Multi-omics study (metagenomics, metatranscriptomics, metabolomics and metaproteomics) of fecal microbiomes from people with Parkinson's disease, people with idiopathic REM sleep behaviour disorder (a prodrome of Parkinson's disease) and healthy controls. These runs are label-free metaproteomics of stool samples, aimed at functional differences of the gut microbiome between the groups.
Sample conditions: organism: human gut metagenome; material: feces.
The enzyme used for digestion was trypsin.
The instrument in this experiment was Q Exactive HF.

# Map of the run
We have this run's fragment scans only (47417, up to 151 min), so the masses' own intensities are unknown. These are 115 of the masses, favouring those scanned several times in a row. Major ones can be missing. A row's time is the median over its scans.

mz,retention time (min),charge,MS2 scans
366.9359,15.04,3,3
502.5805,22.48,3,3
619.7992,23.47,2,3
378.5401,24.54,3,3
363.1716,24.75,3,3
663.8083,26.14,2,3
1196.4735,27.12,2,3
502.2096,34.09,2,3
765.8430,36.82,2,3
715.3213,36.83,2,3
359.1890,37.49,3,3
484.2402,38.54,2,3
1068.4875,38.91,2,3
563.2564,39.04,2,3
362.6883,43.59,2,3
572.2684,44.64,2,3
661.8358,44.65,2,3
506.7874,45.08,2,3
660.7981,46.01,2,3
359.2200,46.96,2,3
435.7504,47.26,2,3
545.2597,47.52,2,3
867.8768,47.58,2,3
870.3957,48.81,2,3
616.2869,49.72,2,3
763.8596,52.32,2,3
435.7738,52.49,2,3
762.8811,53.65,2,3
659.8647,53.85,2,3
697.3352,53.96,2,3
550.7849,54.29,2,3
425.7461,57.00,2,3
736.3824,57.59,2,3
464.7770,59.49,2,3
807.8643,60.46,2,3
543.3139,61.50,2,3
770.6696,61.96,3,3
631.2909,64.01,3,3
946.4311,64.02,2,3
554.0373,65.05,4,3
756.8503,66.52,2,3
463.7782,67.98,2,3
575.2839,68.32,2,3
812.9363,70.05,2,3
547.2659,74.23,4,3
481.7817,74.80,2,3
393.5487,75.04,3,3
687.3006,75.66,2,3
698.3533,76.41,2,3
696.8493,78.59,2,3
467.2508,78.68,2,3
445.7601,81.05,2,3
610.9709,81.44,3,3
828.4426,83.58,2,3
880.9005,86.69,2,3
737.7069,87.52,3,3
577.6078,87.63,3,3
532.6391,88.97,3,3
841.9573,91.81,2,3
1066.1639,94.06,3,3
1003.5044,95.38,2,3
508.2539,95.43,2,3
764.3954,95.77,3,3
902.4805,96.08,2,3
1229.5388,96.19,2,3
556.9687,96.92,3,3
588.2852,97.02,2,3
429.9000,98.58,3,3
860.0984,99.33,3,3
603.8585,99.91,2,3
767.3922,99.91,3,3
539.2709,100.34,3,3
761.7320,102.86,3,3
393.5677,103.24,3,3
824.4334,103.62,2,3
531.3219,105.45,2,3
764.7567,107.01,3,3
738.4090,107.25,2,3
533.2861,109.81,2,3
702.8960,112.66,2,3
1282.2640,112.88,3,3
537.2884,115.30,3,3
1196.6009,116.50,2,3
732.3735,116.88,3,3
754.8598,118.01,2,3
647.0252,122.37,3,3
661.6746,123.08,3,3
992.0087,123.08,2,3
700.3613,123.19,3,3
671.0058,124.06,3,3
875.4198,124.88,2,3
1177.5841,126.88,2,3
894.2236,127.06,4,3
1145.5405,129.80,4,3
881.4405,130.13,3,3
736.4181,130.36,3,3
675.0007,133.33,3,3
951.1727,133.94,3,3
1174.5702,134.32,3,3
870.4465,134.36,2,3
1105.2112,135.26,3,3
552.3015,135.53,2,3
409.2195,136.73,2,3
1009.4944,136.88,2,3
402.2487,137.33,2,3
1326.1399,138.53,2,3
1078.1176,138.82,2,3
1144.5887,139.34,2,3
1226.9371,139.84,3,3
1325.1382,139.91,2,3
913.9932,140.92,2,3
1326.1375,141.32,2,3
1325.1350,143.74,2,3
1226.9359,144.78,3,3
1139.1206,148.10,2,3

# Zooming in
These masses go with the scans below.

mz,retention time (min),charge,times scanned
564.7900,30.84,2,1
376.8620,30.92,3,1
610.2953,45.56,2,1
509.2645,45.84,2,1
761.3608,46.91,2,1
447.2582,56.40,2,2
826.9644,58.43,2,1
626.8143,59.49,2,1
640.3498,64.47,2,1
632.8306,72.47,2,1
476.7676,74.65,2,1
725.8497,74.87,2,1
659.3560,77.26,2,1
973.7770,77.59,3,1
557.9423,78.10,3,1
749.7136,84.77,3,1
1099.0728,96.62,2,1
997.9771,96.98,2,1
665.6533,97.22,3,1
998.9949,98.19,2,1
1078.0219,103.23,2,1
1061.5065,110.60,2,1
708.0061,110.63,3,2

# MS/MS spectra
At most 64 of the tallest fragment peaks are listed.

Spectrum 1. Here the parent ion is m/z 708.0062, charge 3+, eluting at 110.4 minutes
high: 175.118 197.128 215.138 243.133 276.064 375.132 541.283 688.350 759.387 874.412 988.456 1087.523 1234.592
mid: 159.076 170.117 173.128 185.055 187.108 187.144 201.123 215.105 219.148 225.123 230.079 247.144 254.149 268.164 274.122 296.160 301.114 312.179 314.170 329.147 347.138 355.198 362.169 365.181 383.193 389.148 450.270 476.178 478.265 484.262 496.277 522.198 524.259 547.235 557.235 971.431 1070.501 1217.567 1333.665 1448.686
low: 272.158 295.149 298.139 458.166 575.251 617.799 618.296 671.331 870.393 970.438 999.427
Likeliest peptide: ELASLC(+57.02)DVFVNDAFGTAHR
Posterior probability: 0.99
Peak identities:
- y1, 175.12
- y2, 312.18
- y4, 484.26
- y5, 541.28
- y6, 688.35
- y7, 759.39
- y8, 874.41
- y9, 988.46
- y10, 1087.52
- y11, 1234.59
- y11^2, 617.80
- y12, 1333.67
- y13, 1448.69
- b2, 243.13
- b3, 314.17
- y2-NH3, 295.15
- y5-NH3, 524.26
- y9-H2O, 970.44
- y9-NH3, 971.43
- y10-NH3, 1070.50
- y11-NH3, 1217.57
- b2-H2O, 225.12
- b3-H2O, 296.16
- b4-H2O, 383.19
- b5-H2O, 496.28
- b8-H2O, 870.39
- a2, 215.14
- AS internal, 159.08
- SL-CO internal, 173.13
- SL internal, 201.12
- VF-CO internal, 219.15
- VF internal, 247.14
- LAS-H2O internal, 254.15
- LAS internal, 272.16
- LC(+57.02) internal, 274.12
- C(+57.02)D internal, 276.06
- NDA internal, 301.11
- VND internal, 329.15
- DVF internal, 362.17
- C(+57.02)DV internal, 375.13
- LC(+57.02)D internal, 389.15
- SLC(+57.02)D internal, 476.18
- C(+57.02)DVF internal, 522.20
- y11^2 isotope, 618.30

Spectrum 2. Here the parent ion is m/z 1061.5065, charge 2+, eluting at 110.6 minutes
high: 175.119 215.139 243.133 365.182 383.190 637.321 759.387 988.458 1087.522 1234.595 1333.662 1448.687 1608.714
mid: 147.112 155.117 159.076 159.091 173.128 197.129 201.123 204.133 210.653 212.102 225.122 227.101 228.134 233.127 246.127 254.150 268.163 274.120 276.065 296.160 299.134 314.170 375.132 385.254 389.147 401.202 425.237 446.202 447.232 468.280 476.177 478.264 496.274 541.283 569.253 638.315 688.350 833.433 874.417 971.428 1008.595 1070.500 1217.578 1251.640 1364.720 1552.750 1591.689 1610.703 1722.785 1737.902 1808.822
The same neutral mass as scan 1, in a different charge state and at about the same time. Shared peaks include scan 1's y6, y7, y8, y9, y10, y11, y12 and y13.
Likeliest peptide: ELASLC(+57.02)DVFVNDAFGTAHR
Posterior probability: 0.99
Peak identities:
- y1, 175.12
- y5, 541.28
- y6, 688.35
- y7, 759.39
- y8, 874.42
- y9, 988.46
- y10, 1087.52
- y11, 1234.60
- y12, 1333.66
- y13, 1448.69
- y14, 1608.71
- y16, 1808.82
- b2, 243.13
- b3, 314.17
- b4, 401.20
- y9-NH3, 971.43
- y10-NH3, 1070.50
- y11-NH3, 1217.58
- y14-NH3, 1591.69
- b2-H2O, 225.12
- b3-H2O, 296.16
- b4-H2O, 383.19
- b5-H2O, 496.27
- a2, 215.14
- AS internal, 159.08
- SL-CO internal, 173.13
- SL internal, 201.12
- LC(+57.02)-CO internal, 246.13
- LC(+57.02) internal, 274.12
- C(+57.02)D internal, 276.07
- C(+57.02)DV internal, 375.13
- LC(+57.02)D internal, 389.15
- SLC(+57.02)D internal, 476.18

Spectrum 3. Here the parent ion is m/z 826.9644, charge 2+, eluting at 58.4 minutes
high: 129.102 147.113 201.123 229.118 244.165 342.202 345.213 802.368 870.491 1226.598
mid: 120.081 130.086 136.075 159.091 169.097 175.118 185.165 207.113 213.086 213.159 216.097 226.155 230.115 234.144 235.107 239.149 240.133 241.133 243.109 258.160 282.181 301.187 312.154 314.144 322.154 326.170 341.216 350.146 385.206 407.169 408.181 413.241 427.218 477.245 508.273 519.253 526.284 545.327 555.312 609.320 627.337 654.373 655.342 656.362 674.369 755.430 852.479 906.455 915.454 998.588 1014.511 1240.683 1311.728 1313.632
Likeliest peptide: DLLANQKPVETVTPK
Posterior probability: 0.99
Peak identities:
- y1, 147.11
- y2, 244.17
- y3, 345.21
- y5, 545.33
- y6, 674.37
- y8, 870.49
- y9, 998.59
- y11, 1240.68
- y12, 1311.73
- y12^2, 656.36
- b2, 229.12
- b3, 342.20
- b4, 413.24
- b6, 655.34
- y1-H2O, 129.10
- y1-NH3, 130.09
- y2-H2O, 226.16
- y7-H2O, 755.43
- y8-H2O, 852.48
- y10-NH3^2, 555.31
- a2, 201.12
- NQ internal, 243.11
- ANQ internal, 314.14
- PVE internal, 326.17
- PVET internal, 427.22
- PVETV internal, 526.28
- PVETVT internal, 627.34

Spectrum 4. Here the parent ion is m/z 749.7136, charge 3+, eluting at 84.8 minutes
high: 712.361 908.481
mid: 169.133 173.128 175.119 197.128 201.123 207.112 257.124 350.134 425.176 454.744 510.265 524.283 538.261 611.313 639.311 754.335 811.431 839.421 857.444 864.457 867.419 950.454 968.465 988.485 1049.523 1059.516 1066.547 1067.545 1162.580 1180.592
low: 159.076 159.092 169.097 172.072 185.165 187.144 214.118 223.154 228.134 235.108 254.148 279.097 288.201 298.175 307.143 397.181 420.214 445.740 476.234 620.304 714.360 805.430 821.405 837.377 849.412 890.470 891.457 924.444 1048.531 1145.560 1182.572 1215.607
Likeliest peptide: GETHITDLTVNGTPVTSFTTR
Posterior probability: 0.99
Peak identities:
- y1, 175.12
- y4, 524.28
- y5, 611.31
- y6, 712.36
- y7, 811.43
- y8, 908.48
- y8^2, 454.74
- y10, 1066.55
- y11, 1180.59
- b4, 425.18
- b5, 538.26
- b6, 639.31
- b7, 754.34
- b8, 867.42
- b9, 968.47
- y8-H2O, 890.47
- y8-NH3, 891.46
- y8-H2O^2, 445.74
- y10-H2O, 1048.53
- y11-H2O, 1162.58
- b8-H2O, 849.41
- b9-H2O, 950.45
- b10-H2O, 1049.52
- a2, 159.08
- a4, 397.18
- a5, 510.27
- a8, 839.42
- PV-CO internal, 169.13
- NG internal, 172.07
- TV-CO internal, 173.13
- PV internal, 197.13
- TV internal, 201.12
- SF-CO internal, 207.11
- VN internal, 214.12
- SF internal, 235.11
- TPV internal, 298.18
- y10 isotope, 1067.55

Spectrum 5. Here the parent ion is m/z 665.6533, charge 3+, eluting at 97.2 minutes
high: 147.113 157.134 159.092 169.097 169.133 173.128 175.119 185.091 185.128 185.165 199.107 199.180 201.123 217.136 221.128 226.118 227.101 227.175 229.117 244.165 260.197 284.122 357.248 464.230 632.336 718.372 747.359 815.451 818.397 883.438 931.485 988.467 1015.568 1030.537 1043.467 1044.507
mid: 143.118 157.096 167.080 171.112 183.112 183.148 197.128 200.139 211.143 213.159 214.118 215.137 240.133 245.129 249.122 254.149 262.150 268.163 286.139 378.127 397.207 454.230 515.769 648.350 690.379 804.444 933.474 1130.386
Likeliest peptide: VNC(+57.02)YGANSVPEGVAIMWK
Posterior probability: 0.90
Peak identities:
- y1, 147.11
- y3, 464.23
- y5, 648.35
- y7, 804.44
- y8, 933.47
- y9, 1030.54
- y9^2, 515.77
- b2, 214.12
- imm. W, 159.09

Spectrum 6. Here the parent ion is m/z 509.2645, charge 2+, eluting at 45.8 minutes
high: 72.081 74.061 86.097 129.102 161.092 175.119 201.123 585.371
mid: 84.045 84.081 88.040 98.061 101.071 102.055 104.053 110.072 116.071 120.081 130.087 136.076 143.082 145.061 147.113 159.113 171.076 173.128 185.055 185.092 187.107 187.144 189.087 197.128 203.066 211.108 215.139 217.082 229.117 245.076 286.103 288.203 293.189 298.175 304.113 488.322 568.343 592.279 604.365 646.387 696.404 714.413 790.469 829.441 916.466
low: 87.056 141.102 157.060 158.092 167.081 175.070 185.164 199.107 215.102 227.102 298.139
Likeliest peptide: TSDEPSLLR
Posterior probability: 0.99
Peak identities:
- y1, 175.12
- y2, 288.20
- y4, 488.32
- y5, 585.37
- y5^2, 293.19
- y6, 714.41
- y7, 829.44
- y8, 916.47
- b2, 189.09
- b3, 304.11
- y1-NH3, 158.09
- y5-NH3, 568.34
- y6-H2O, 696.40
- b2-H2O, 171.08
- b3-H2O, 286.10
- a1, 74.06
- a2, 161.09
- PS-H2O internal, 167.08
- SL-CO internal, 173.13
- SD-CO internal, 175.07
- SD-H2O internal, 185.06
- PS internal, 185.09
- EP-CO internal, 199.11
- SL internal, 201.12
- SD internal, 203.07
- DE-CO internal, 217.08
- EP internal, 227.10
- DE internal, 245.08
- PSL internal, 298.18
- imm. E-H2O, 84.05
- imm. L/I, 86.10
- imm. D, 88.04
- imm. E, 102.06

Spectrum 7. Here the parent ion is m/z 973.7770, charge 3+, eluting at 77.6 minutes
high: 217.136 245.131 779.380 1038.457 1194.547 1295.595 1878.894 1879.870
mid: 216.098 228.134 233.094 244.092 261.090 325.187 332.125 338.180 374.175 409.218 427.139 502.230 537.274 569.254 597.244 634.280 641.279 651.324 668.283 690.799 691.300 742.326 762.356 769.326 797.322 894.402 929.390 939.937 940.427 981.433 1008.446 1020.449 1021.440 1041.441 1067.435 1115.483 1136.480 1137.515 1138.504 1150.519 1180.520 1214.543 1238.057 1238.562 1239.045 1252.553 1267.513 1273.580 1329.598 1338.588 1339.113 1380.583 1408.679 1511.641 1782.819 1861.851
Likeliest peptide: IMEAGLC(+57.02)EHPGGGAMLTGVGSDQNQAYR
Posterior probability: 0.99
Peak identities:
- y2, 338.18
- y3, 409.22
- y4, 537.27
- y5, 651.32
- y6, 779.38
- y7, 894.40
- y8, 981.43
- y9, 1038.46
- y10, 1137.52
- y11, 1194.55
- y12, 1295.60
- y13, 1408.68
- y19, 1878.89
- y19^2, 939.94
- y24^2, 1238.06
- y25^2, 1273.58
- b2, 245.13
- b3, 374.18
- b5, 502.23
- b9, 1041.44
- b10, 1138.50
- b12, 1252.55
- b14, 1380.58
- b14^2, 690.80
- b15, 1511.64
- b18, 1782.82
- y6-NH3, 762.36
- y9-H2O, 1020.45
- y9-NH3, 1021.44
- y19-NH3, 1861.85
- y26-NH3^2, 1329.60
- a2, 217.14
- DQ-CO internal, 216.10
- ME-CO internal, 233.09
- DQ internal, 244.09
- ME internal, 261.09
- MEA internal, 332.13
- C(+57.02)EH internal, 427.14
- b14^2 isotope, 691.30
- y24^2 isotope, 1238.56

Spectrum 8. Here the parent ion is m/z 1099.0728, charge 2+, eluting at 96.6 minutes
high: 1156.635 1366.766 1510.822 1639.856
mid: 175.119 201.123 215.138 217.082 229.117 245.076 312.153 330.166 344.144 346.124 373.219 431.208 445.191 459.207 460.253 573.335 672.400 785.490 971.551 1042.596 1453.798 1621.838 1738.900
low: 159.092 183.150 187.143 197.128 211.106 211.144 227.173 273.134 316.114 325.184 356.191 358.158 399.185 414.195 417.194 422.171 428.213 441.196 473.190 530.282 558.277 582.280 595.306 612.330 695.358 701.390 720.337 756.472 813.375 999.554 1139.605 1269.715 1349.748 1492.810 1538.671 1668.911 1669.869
Likeliest peptide: LTDEVEGSPINAGELVLSPTR
Posterior probability: 0.99
Peak identities:
- y1, 175.12
- y3, 373.22
- y4, 460.25
- y5, 573.34
- y6, 672.40
- y7, 785.49
- y9, 971.55
- y10, 1042.60
- y11, 1156.64
- y12, 1269.72
- y13, 1366.77
- y14, 1453.80
- y15, 1510.82
- y16, 1639.86
- b2, 215.14
- b3, 330.17
- b4, 459.21
- b5, 558.28
- y3-NH3, 356.19
- y11-NH3, 1139.61
- y13-NH3, 1349.75
- y15-H2O, 1492.81
- y16-H2O, 1621.84
- b2-H2O, 197.13
- b3-H2O, 312.15
- b4-H2O, 441.20
- a2, 187.14
- a5, 530.28
- PI-CO internal, 183.15
- LS internal, 201.12
- EV-H2O internal, 211.11
- PI internal, 211.14
- TD internal, 217.08
- EV internal, 229.12
- DE internal, 245.08
- PIN internal, 325.18
- DEV internal, 344.14
- TDE internal, 346.12
- EVE internal, 358.16
- TDEV internal, 445.19
- DEVE internal, 473.19

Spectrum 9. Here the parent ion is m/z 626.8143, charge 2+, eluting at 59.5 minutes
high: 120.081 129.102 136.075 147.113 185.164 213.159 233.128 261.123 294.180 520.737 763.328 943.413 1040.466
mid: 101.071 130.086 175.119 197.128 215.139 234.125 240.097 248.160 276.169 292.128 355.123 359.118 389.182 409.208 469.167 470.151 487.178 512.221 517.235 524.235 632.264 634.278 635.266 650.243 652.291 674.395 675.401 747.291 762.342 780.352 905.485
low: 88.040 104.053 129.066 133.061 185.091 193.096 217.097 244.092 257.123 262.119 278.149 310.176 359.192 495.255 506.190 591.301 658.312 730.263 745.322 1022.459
Likeliest peptide: VLPYQQDDFK
Posterior probability: 0.99
Peak identities:
- y1, 147.11
- y2, 294.18
- y3, 409.21
- y4, 524.24
- y5, 652.29
- y6, 780.35
- y7, 943.41
- y8, 1040.47
- y8^2, 520.74
- b2, 213.16
- y1-H2O, 129.10
- y1-NH3, 130.09
- y2-H2O, 276.17
- y5-H2O, 634.28
- y5-NH3, 635.27
- y6-H2O, 762.34
- y6-NH3, 763.33
- y8-H2O, 1022.46
- y8-NH3^2, 512.22
- a2, 185.16
- PY-CO internal, 233.13
- QD internal, 244.09
- QQ internal, 257.12
- PY internal, 261.12
- YQ internal, 292.13
- QDD internal, 359.12
- PYQ internal, 389.18
- QQDD internal, 487.18
- QDDF internal, 506.19
- PYQQD internal, 632.26
- PYQQDD internal, 747.29
- imm. D, 88.04
- imm. Q, 101.07
- imm. F, 120.08
- imm. Y, 136.08

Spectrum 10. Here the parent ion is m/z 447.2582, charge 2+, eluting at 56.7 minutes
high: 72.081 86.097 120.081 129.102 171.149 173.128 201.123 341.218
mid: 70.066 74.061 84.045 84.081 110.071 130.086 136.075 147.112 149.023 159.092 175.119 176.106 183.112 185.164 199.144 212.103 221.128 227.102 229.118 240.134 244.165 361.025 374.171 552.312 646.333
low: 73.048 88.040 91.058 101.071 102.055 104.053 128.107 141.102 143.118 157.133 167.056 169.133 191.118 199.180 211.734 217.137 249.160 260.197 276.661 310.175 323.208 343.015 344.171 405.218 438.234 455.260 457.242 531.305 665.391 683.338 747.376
Likeliest peptide: DLLPNPPK
Posterior probability: 0.90
Peak identities:
- y1, 147.11
- y2, 244.17
- y3, 341.22
- y4, 455.26
- y5, 552.31
- y5^2, 276.66
- y6, 665.39
- b2, 229.12
- y1-H2O, 129.10
- y1-NH3, 130.09
- y3-H2O, 323.21
- y4-NH3, 438.23
- a1, 88.04
- a2, 201.12
- imm. P, 70.07
- imm. K-NH3, 84.08
- imm. L/I, 86.10

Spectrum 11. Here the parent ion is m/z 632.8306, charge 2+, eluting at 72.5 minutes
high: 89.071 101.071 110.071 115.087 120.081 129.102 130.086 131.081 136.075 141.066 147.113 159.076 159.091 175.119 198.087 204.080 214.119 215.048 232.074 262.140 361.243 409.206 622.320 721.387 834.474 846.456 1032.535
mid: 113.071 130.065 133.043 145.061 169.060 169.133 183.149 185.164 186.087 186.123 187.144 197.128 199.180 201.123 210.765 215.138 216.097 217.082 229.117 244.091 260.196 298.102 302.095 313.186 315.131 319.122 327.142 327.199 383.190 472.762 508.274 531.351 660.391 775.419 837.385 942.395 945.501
Likeliest peptide: ASGSQLVNVFDK
Posterior probability: 0.99
Peak identities:
- y1, 147.11
- y2, 262.14
- y3, 409.21
- y4, 508.27
- y5, 622.32
- y6, 721.39
- y7, 834.47
- b2, 159.08
- b3, 216.10
- y1-H2O, 129.10
- y1-NH3, 130.09
- y8-NH3, 945.50
- y8-H2O^2, 472.76
- y9-NH3, 1032.54
- b2-H2O, 141.07
- b3-H2O, 198.09
- a2, 131.08
- VNV internal, 313.19
- LVN internal, 327.20
- imm. Q, 101.07
- imm. F, 120.08

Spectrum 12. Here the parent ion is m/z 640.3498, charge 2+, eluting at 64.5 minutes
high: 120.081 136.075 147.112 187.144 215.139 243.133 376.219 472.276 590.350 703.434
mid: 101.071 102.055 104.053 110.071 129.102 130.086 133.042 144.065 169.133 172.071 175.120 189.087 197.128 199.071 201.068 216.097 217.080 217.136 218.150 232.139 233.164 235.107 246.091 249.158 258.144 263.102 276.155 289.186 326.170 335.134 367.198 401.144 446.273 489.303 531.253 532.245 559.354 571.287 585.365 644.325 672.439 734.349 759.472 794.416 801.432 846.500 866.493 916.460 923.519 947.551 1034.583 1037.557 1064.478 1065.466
Likeliest peptide: LENGYLTISAAK
Posterior probability: 0.99
Peak identities:
- y1, 147.11
- y2, 218.15
- y3, 289.19
- y4, 376.22
- y5, 489.30
- y6, 590.35
- y7, 703.43
- y8, 866.49
- y9, 923.52
- y10, 1037.56
- b2, 243.13
- y1-H2O, 129.10
- y1-NH3, 130.09
- y5-NH3, 472.28
- a2, 215.14
- NG internal, 172.07
- NGY internal, 335.13
- imm. E, 102.06
- imm. Y, 136.08

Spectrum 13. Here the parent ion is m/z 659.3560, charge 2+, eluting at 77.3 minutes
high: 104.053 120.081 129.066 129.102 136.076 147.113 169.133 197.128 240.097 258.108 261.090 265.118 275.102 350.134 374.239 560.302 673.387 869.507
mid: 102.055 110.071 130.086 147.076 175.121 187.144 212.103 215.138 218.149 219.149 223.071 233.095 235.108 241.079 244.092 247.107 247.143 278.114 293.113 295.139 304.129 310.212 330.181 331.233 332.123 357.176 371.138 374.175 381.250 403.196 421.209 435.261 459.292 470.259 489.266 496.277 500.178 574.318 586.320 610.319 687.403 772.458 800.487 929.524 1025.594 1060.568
Likeliest peptide: EYGVPVIADGGIK
Posterior probability: 0.99
Peak identities:
- y1, 147.11
- y4, 374.24
- y5, 489.27
- y6, 560.30
- y7, 673.39
- y8, 772.46
- y9, 869.51
- y9^2, 435.26
- y11, 1025.59
- b2, 293.11
- b3, 350.13
- y1-H2O, 129.10
- y1-NH3, 130.09
- y12-NH3^2, 586.32
- b2-H2O, 275.10
- b3-H2O, 332.12
- a1, 102.06
- a2, 265.12
- VP-CO internal, 169.13
- VP internal, 197.13
- ADG internal, 244.09
- PVI internal, 310.21
- IADG internal, 357.18
- PVIA internal, 381.25
- PVIAD internal, 496.28
- imm. Y, 136.08

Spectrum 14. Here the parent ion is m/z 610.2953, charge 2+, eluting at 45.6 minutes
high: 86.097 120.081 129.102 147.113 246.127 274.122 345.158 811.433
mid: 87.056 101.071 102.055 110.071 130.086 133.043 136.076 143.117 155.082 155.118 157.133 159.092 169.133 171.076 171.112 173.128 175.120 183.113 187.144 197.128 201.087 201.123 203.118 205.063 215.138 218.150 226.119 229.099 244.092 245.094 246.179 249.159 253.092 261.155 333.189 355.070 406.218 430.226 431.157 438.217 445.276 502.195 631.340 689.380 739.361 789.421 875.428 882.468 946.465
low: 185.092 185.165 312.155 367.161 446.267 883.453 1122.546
Likeliest peptide: C(+57.02)LAPM(+15.99)ADALNK
Posterior probability: 0.95
Peak identities:
- y1, 147.11
- y2, 261.16
- y4, 445.28
- y6, 631.34
- y8, 875.43
- y8^2, 438.22
- y9, 946.47
- b2, 274.12
- b3, 345.16
- y1-H2O, 129.10
- y1-NH3, 130.09
- y8-CH4SO, 811.43
- y8-CH4SO^2, 406.22
- y9-CH4SO, 882.47
- a1, 133.04
- a2, 246.13
- PM(+15.99) internal, 245.09
- PM(+15.99)AD internal, 431.16
- PM(+15.99)ADA internal, 502.20
- imm. L/I, 86.10
- imm. N, 87.06

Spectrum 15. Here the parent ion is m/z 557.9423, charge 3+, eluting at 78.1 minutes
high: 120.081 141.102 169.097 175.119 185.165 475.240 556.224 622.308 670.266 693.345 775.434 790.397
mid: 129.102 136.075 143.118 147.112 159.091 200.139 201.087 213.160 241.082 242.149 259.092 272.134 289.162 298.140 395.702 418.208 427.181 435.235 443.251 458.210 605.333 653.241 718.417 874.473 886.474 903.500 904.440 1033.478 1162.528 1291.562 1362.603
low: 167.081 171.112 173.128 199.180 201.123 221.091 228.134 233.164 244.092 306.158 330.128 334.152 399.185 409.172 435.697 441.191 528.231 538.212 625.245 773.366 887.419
Likeliest peptide: VIPAEEENPAFWNR
Posterior probability: 0.99
Peak identities:
- y1, 175.12
- y2, 289.16
- y3, 475.24
- y4, 622.31
- y5, 693.35
- y6, 790.40
- y6^2, 395.70
- y7, 904.44
- y8, 1033.48
- y9, 1162.53
- y10, 1291.56
- y11, 1362.60
- b2, 213.16
- y2-NH3, 272.13
- y3-NH3, 458.21
- y6-NH3, 773.37
- y7-NH3, 887.42
- a2, 185.17
- PA-CO internal, 141.10
- PA internal, 169.10
- AE internal, 201.09
- EE-H2O internal, 241.08
- EN internal, 244.09
- EE internal, 259.09
- PAE internal, 298.14
- FW-CO internal, 306.16
- AEE internal, 330.13
- FW internal, 334.15
- PAEE internal, 427.18
- PAEEE internal, 556.22
- PAEEEN internal, 670.27
- imm. F, 120.08
- imm. W, 159.09

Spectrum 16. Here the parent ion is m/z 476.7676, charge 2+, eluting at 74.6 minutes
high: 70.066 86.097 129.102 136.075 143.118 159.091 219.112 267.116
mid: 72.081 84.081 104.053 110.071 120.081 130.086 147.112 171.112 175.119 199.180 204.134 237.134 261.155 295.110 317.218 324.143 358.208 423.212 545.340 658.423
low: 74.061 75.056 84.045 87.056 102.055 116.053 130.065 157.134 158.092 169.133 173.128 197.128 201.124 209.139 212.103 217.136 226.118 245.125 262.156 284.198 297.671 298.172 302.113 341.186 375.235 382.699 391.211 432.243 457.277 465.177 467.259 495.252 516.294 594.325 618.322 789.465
Likeliest peptide: YMIGLISR
Posterior probability: 0.99
Peak identities:
- y1, 175.12
- y3, 375.24
- y5, 545.34
- y6, 658.42
- y7, 789.47
- b2, 295.11
- y1-NH3, 158.09
- y2-NH3, 245.13
- y3-NH3, 358.21
- a2, 267.12
- IGL internal, 284.20
- imm. L/I, 86.10
- imm. M, 104.05
- imm. Y, 136.08

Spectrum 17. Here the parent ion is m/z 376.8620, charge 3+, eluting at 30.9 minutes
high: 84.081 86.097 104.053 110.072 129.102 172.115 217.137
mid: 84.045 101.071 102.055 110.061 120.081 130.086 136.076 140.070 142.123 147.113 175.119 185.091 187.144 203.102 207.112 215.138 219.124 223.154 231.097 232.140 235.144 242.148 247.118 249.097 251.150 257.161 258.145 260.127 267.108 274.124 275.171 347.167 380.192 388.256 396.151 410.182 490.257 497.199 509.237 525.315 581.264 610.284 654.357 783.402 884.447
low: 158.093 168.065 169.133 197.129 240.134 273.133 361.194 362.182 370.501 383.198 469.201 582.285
Likeliest peptide: MITEEHIQK
Posterior probability: 0.99
Peak identities:
- y1, 147.11
- y2, 275.17
- y3, 388.26
- y4, 525.32
- y5, 654.36
- y6, 783.40
- y7, 884.45
- y1-H2O, 129.10
- y1-NH3, 130.09
- y2-H2O, 257.16
- y2-NH3, 258.15
- y6-H2O^2, 383.20
- a2, 217.14
- IT-CO internal, 187.14
- IT-H2O internal, 197.13
- TE-CO internal, 203.10
- IT internal, 215.14
- HI-CO internal, 223.15
- TE internal, 231.10
- IQ internal, 242.15
- EH-H2O internal, 249.10
- HI internal, 251.15
- EH internal, 267.11
- EHI-H2O internal, 362.18
- EHI internal, 380.19
- EEH internal, 396.15
- TEEH internal, 497.20
- EEHI internal, 509.24
- imm. E-H2O, 84.05
- imm. K-NH3, 84.08
- imm. L/I, 86.10
- imm. Q, 101.07
- imm. E, 102.06
- imm. M, 104.05
- imm. H, 110.07

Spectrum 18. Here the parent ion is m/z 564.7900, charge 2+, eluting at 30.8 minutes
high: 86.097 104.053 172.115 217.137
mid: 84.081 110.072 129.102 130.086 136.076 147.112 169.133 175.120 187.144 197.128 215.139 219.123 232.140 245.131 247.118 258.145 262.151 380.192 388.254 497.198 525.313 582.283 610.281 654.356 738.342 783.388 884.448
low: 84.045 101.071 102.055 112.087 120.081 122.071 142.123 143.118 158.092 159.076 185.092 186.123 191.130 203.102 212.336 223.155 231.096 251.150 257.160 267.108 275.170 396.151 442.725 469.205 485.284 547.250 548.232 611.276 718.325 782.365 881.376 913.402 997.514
Same neutral mass as scan 17, in a different charge state and at about the same time. Recurring here: scan 17's y1, y2, y3, y4, y5 and y7.
Likeliest peptide: MITEEHIQK
Posterior probability: 0.99
Peak identities:
- y1, 147.11
- y2, 275.17
- y3, 388.25
- y4, 525.31
- y5, 654.36
- y7, 884.45
- y7^2, 442.73
- b2, 245.13
- y1-H2O, 129.10
- y1-NH3, 130.09
- y2-H2O, 257.16
- y2-NH3, 258.15
- a2, 217.14
- IT-CO internal, 187.14
- IT-H2O internal, 197.13
- TE-CO internal, 203.10
- IT internal, 215.14
- HI-CO internal, 223.16
- TE internal, 231.10
- HI internal, 251.15
- EH internal, 267.11
- EHI internal, 380.19
- EEH internal, 396.15
- TEEH internal, 497.20
- imm. E-H2O, 84.05
- imm. K-NH3, 84.08
- imm. L/I, 86.10
- imm. Q, 101.07
- imm. E, 102.06
- imm. M, 104.05
- imm. H, 110.07

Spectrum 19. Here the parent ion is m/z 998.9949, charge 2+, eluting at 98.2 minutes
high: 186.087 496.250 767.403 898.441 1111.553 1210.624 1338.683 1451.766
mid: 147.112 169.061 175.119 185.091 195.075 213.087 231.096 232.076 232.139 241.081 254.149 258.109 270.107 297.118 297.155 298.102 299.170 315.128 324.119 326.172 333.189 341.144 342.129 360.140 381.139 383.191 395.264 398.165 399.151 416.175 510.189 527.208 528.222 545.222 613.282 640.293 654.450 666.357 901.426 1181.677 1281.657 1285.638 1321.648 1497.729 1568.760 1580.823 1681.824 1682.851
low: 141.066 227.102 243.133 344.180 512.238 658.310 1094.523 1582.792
Likeliest peptide: GQQ(+0.98)TELGAVNVMTGIYTGR isolated at M+1
Posterior probability: 0.90
Peak identities:
- y1, 175.12
- y2, 232.14
- y3, 333.19
- y4, 496.25
- y6, 666.36
- y7, 767.40
- y8, 898.44
- y10, 1111.55
- y11, 1210.62
- y12, 1281.66
- y13, 1338.68
- y14, 1451.77
- y15, 1580.82
- b2, 186.09
- b3, 315.13
- b4, 416.18
- b5, 545.22
- b6, 658.31
- y10-NH3, 1094.52
- y13-NH3, 1321.65
- b2-NH3, 169.06
- b3-H2O, 297.12
- b3-NH3, 298.10
- b4-H2O, 398.17
- b4-NH3, 399.15
- b5-H2O, 527.21
- b6-H2O, 640.29
- Q(+0.98)T-H2O internal, 213.09
- Q(+0.98)T internal, 231.10
- EL internal, 243.13
- QQ(+0.98) internal, 258.11
- TEL-H2O internal, 326.17
- Q(+0.98)TE-H2O internal, 342.13
- TEL internal, 344.18
- Q(+0.98)TE internal, 360.14

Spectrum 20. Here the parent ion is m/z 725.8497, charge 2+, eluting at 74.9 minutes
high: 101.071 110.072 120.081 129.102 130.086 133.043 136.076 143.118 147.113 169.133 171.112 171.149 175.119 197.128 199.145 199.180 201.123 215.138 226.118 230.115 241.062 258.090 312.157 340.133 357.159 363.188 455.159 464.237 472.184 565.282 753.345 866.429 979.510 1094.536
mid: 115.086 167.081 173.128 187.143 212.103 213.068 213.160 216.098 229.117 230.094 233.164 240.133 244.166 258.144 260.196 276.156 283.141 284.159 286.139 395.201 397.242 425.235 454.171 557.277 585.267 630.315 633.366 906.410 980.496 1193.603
Likeliest peptide: C(+57.02)PVDIIGMTTSEK
Posterior probability: 0.99
Peak identities:
- y1, 147.11
- y2, 276.16
- y3, 363.19
- y4, 464.24
- y5, 565.28
- y7, 753.35
- y8, 866.43
- y9, 979.51
- y10, 1094.54
- y11, 1193.60
- b2, 258.09
- b3, 357.16
- b4, 472.18
- b5, 585.27
- y1-H2O, 129.10
- y1-NH3, 130.09
- y2-H2O, 258.14
- b4-H2O, 454.17
- a1, 133.04
- a2, 230.09
- a5, 557.28
- PVD internal, 312.16

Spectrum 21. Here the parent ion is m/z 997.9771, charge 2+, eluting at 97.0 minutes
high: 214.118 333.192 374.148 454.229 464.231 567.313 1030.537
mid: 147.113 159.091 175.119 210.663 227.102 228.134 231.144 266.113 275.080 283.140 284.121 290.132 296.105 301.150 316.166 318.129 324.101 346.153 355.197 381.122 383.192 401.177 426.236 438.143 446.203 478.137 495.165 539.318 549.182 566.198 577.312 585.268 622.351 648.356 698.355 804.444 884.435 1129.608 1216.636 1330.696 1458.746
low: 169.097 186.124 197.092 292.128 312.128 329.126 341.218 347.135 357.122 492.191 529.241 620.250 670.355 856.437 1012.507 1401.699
The same neutral mass as scan 5, in a different charge state and at about the same time. The peaks in common include that scan's b2, y1, y3, y5, y7 and y9.
Likeliest peptide: VNC(+57.02)YGANSVPEGVAIMWK
Posterior probability: 0.99
Peak identities:
- y1, 147.11
- y2, 333.19
- y3, 464.23
- y4, 577.31
- y5, 648.36
- y7, 804.44
- y9, 1030.54
- y10, 1129.61
- y11, 1216.64
- y12, 1330.70
- y14, 1458.75
- b2, 214.12
- b3, 374.15
- y2-NH3, 316.17
- b2-NH3, 197.09
- b3-NH3, 357.12
- a2, 186.12
- a3, 346.15
- PE internal, 227.10
- GVA internal, 228.13
- PEG-H2O internal, 266.11
- NC(+57.02) internal, 275.08
- NSV-H2O internal, 283.14
- PEG internal, 284.12
- MW-CO internal, 290.13
- YGA internal, 292.13
- C(+57.02)Y-CO internal, 296.11
- NSV internal, 301.15
- MW internal, 318.13
- C(+57.02)Y internal, 324.10
- GVAI internal, 341.22
- C(+57.02)YG internal, 381.12
- VPEG internal, 383.19
- NC(+57.02)Y internal, 438.14
- PEGVA internal, 454.23
- NC(+57.02)YG internal, 495.17
- PEGVAI internal, 567.31
- imm. W, 159.09

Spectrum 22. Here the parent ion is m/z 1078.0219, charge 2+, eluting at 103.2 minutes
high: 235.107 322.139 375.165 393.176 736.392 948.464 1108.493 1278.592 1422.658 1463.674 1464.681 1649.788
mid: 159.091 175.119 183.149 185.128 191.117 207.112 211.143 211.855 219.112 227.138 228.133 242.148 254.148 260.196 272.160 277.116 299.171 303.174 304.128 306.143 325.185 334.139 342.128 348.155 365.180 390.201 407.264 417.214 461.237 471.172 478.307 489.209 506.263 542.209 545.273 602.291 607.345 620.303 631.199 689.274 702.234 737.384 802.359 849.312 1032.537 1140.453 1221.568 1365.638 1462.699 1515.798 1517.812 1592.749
Likeliest peptide: SAYALGGLGSGIC(+57.02)PDEEAFIK
Posterior probability: 0.99
Peak identities:
- y2, 260.20
- y3, 407.26
- y4, 478.31
- y5, 607.35
- y6, 736.39
- y8, 948.46
- y9, 1108.49
- y10, 1221.57
- y11, 1278.59
- y12, 1365.64
- y13, 1422.66
- y15, 1592.75
- y16, 1649.79
- b3, 322.14
- b4, 393.18
- b5, 506.26
- b7, 620.30
- b3-H2O, 304.13
- b4-H2O, 375.17
- b6-H2O, 545.27
- b7-H2O, 602.29
- a4, 365.18
- AL internal, 185.13
- AF-CO internal, 191.12
- AY-CO internal, 207.11
- AF internal, 219.11
- LGG internal, 228.13
- AY internal, 235.11
- ALG internal, 242.15
- ALGG internal, 299.17
- AYA internal, 306.14
- PDE internal, 342.13
- EAF internal, 348.16
- EAFI internal, 461.24
- PDEE internal, 471.17
- PDEEA internal, 542.21
- PDEEAF internal, 689.27

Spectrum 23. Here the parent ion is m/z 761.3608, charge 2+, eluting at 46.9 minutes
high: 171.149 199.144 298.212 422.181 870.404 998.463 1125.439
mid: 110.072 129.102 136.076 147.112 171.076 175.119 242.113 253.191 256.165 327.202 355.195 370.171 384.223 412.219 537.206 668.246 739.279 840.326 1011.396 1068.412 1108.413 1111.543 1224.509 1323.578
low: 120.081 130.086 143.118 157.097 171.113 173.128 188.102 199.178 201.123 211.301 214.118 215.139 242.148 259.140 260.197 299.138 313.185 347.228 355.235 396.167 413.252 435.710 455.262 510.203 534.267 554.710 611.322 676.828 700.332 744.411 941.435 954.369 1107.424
Likeliest peptide: VVVVGGGNTAMDSC(+57.02)R
Posterior probability: 0.99
Peak identities:
- y1, 175.12
- y3, 422.18
- y4, 537.21
- y5, 668.25
- y6, 739.28
- y7, 840.33
- y8, 954.37
- y9, 1011.40
- y10, 1068.41
- y11, 1125.44
- y12, 1224.51
- y13, 1323.58
- b2, 199.14
- b3, 298.21
- y11-H2O, 1107.42
- y11-NH3, 1108.41
- y11-NH3^2, 554.71
- a2, 171.15
- VG-CO internal, 129.10
- VG internal, 157.10
- VGG internal, 214.12
- VVG internal, 256.17
- VVGG internal, 313.19
- VVVG internal, 355.24

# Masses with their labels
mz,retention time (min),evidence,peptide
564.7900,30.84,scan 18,MITEEHIQK
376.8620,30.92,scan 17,MITEEHIQK
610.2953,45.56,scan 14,C(+57.02)LAPM(+15.99)ADALNK
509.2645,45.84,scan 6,TSDEPSLLR
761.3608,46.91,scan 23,VVVVGGGNTAMDSC(+57.02)R
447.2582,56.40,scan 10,DLLPNPPK
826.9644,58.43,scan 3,DLLANQKPVETVTPK
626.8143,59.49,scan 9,VLPYQQDDFK
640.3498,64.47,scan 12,LENGYLTISAAK
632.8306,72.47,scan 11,ASGSQLVNVFDK
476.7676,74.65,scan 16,YMIGLISR
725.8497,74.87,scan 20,C(+57.02)PVDIIGMTTSEK
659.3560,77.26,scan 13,EYGVPVIADGGIK
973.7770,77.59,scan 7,IMEAGLC(+57.02)EHPGGGAMLTGVGSDQNQAYR
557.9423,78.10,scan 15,VIPAEEENPAFWNR
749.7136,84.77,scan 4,GETHITDLTVNGTPVTSFTTR
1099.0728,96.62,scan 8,LTDEVEGSPINAGELVLSPTR
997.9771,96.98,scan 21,VNC(+57.02)YGANSVPEGVAIMWK
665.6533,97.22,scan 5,VNC(+57.02)YGANSVPEGVAIMWK
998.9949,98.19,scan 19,GQQ(+0.98)TELGAVNVMTGIYTGR isolated at M+1
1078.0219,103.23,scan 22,SAYALGGLGSGIC(+57.02)PDEEAFIK
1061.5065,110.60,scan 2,ELASLC(+57.02)DVFVNDAFGTAHR
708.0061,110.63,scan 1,ELASLC(+57.02)DVFVNDAFGTAHR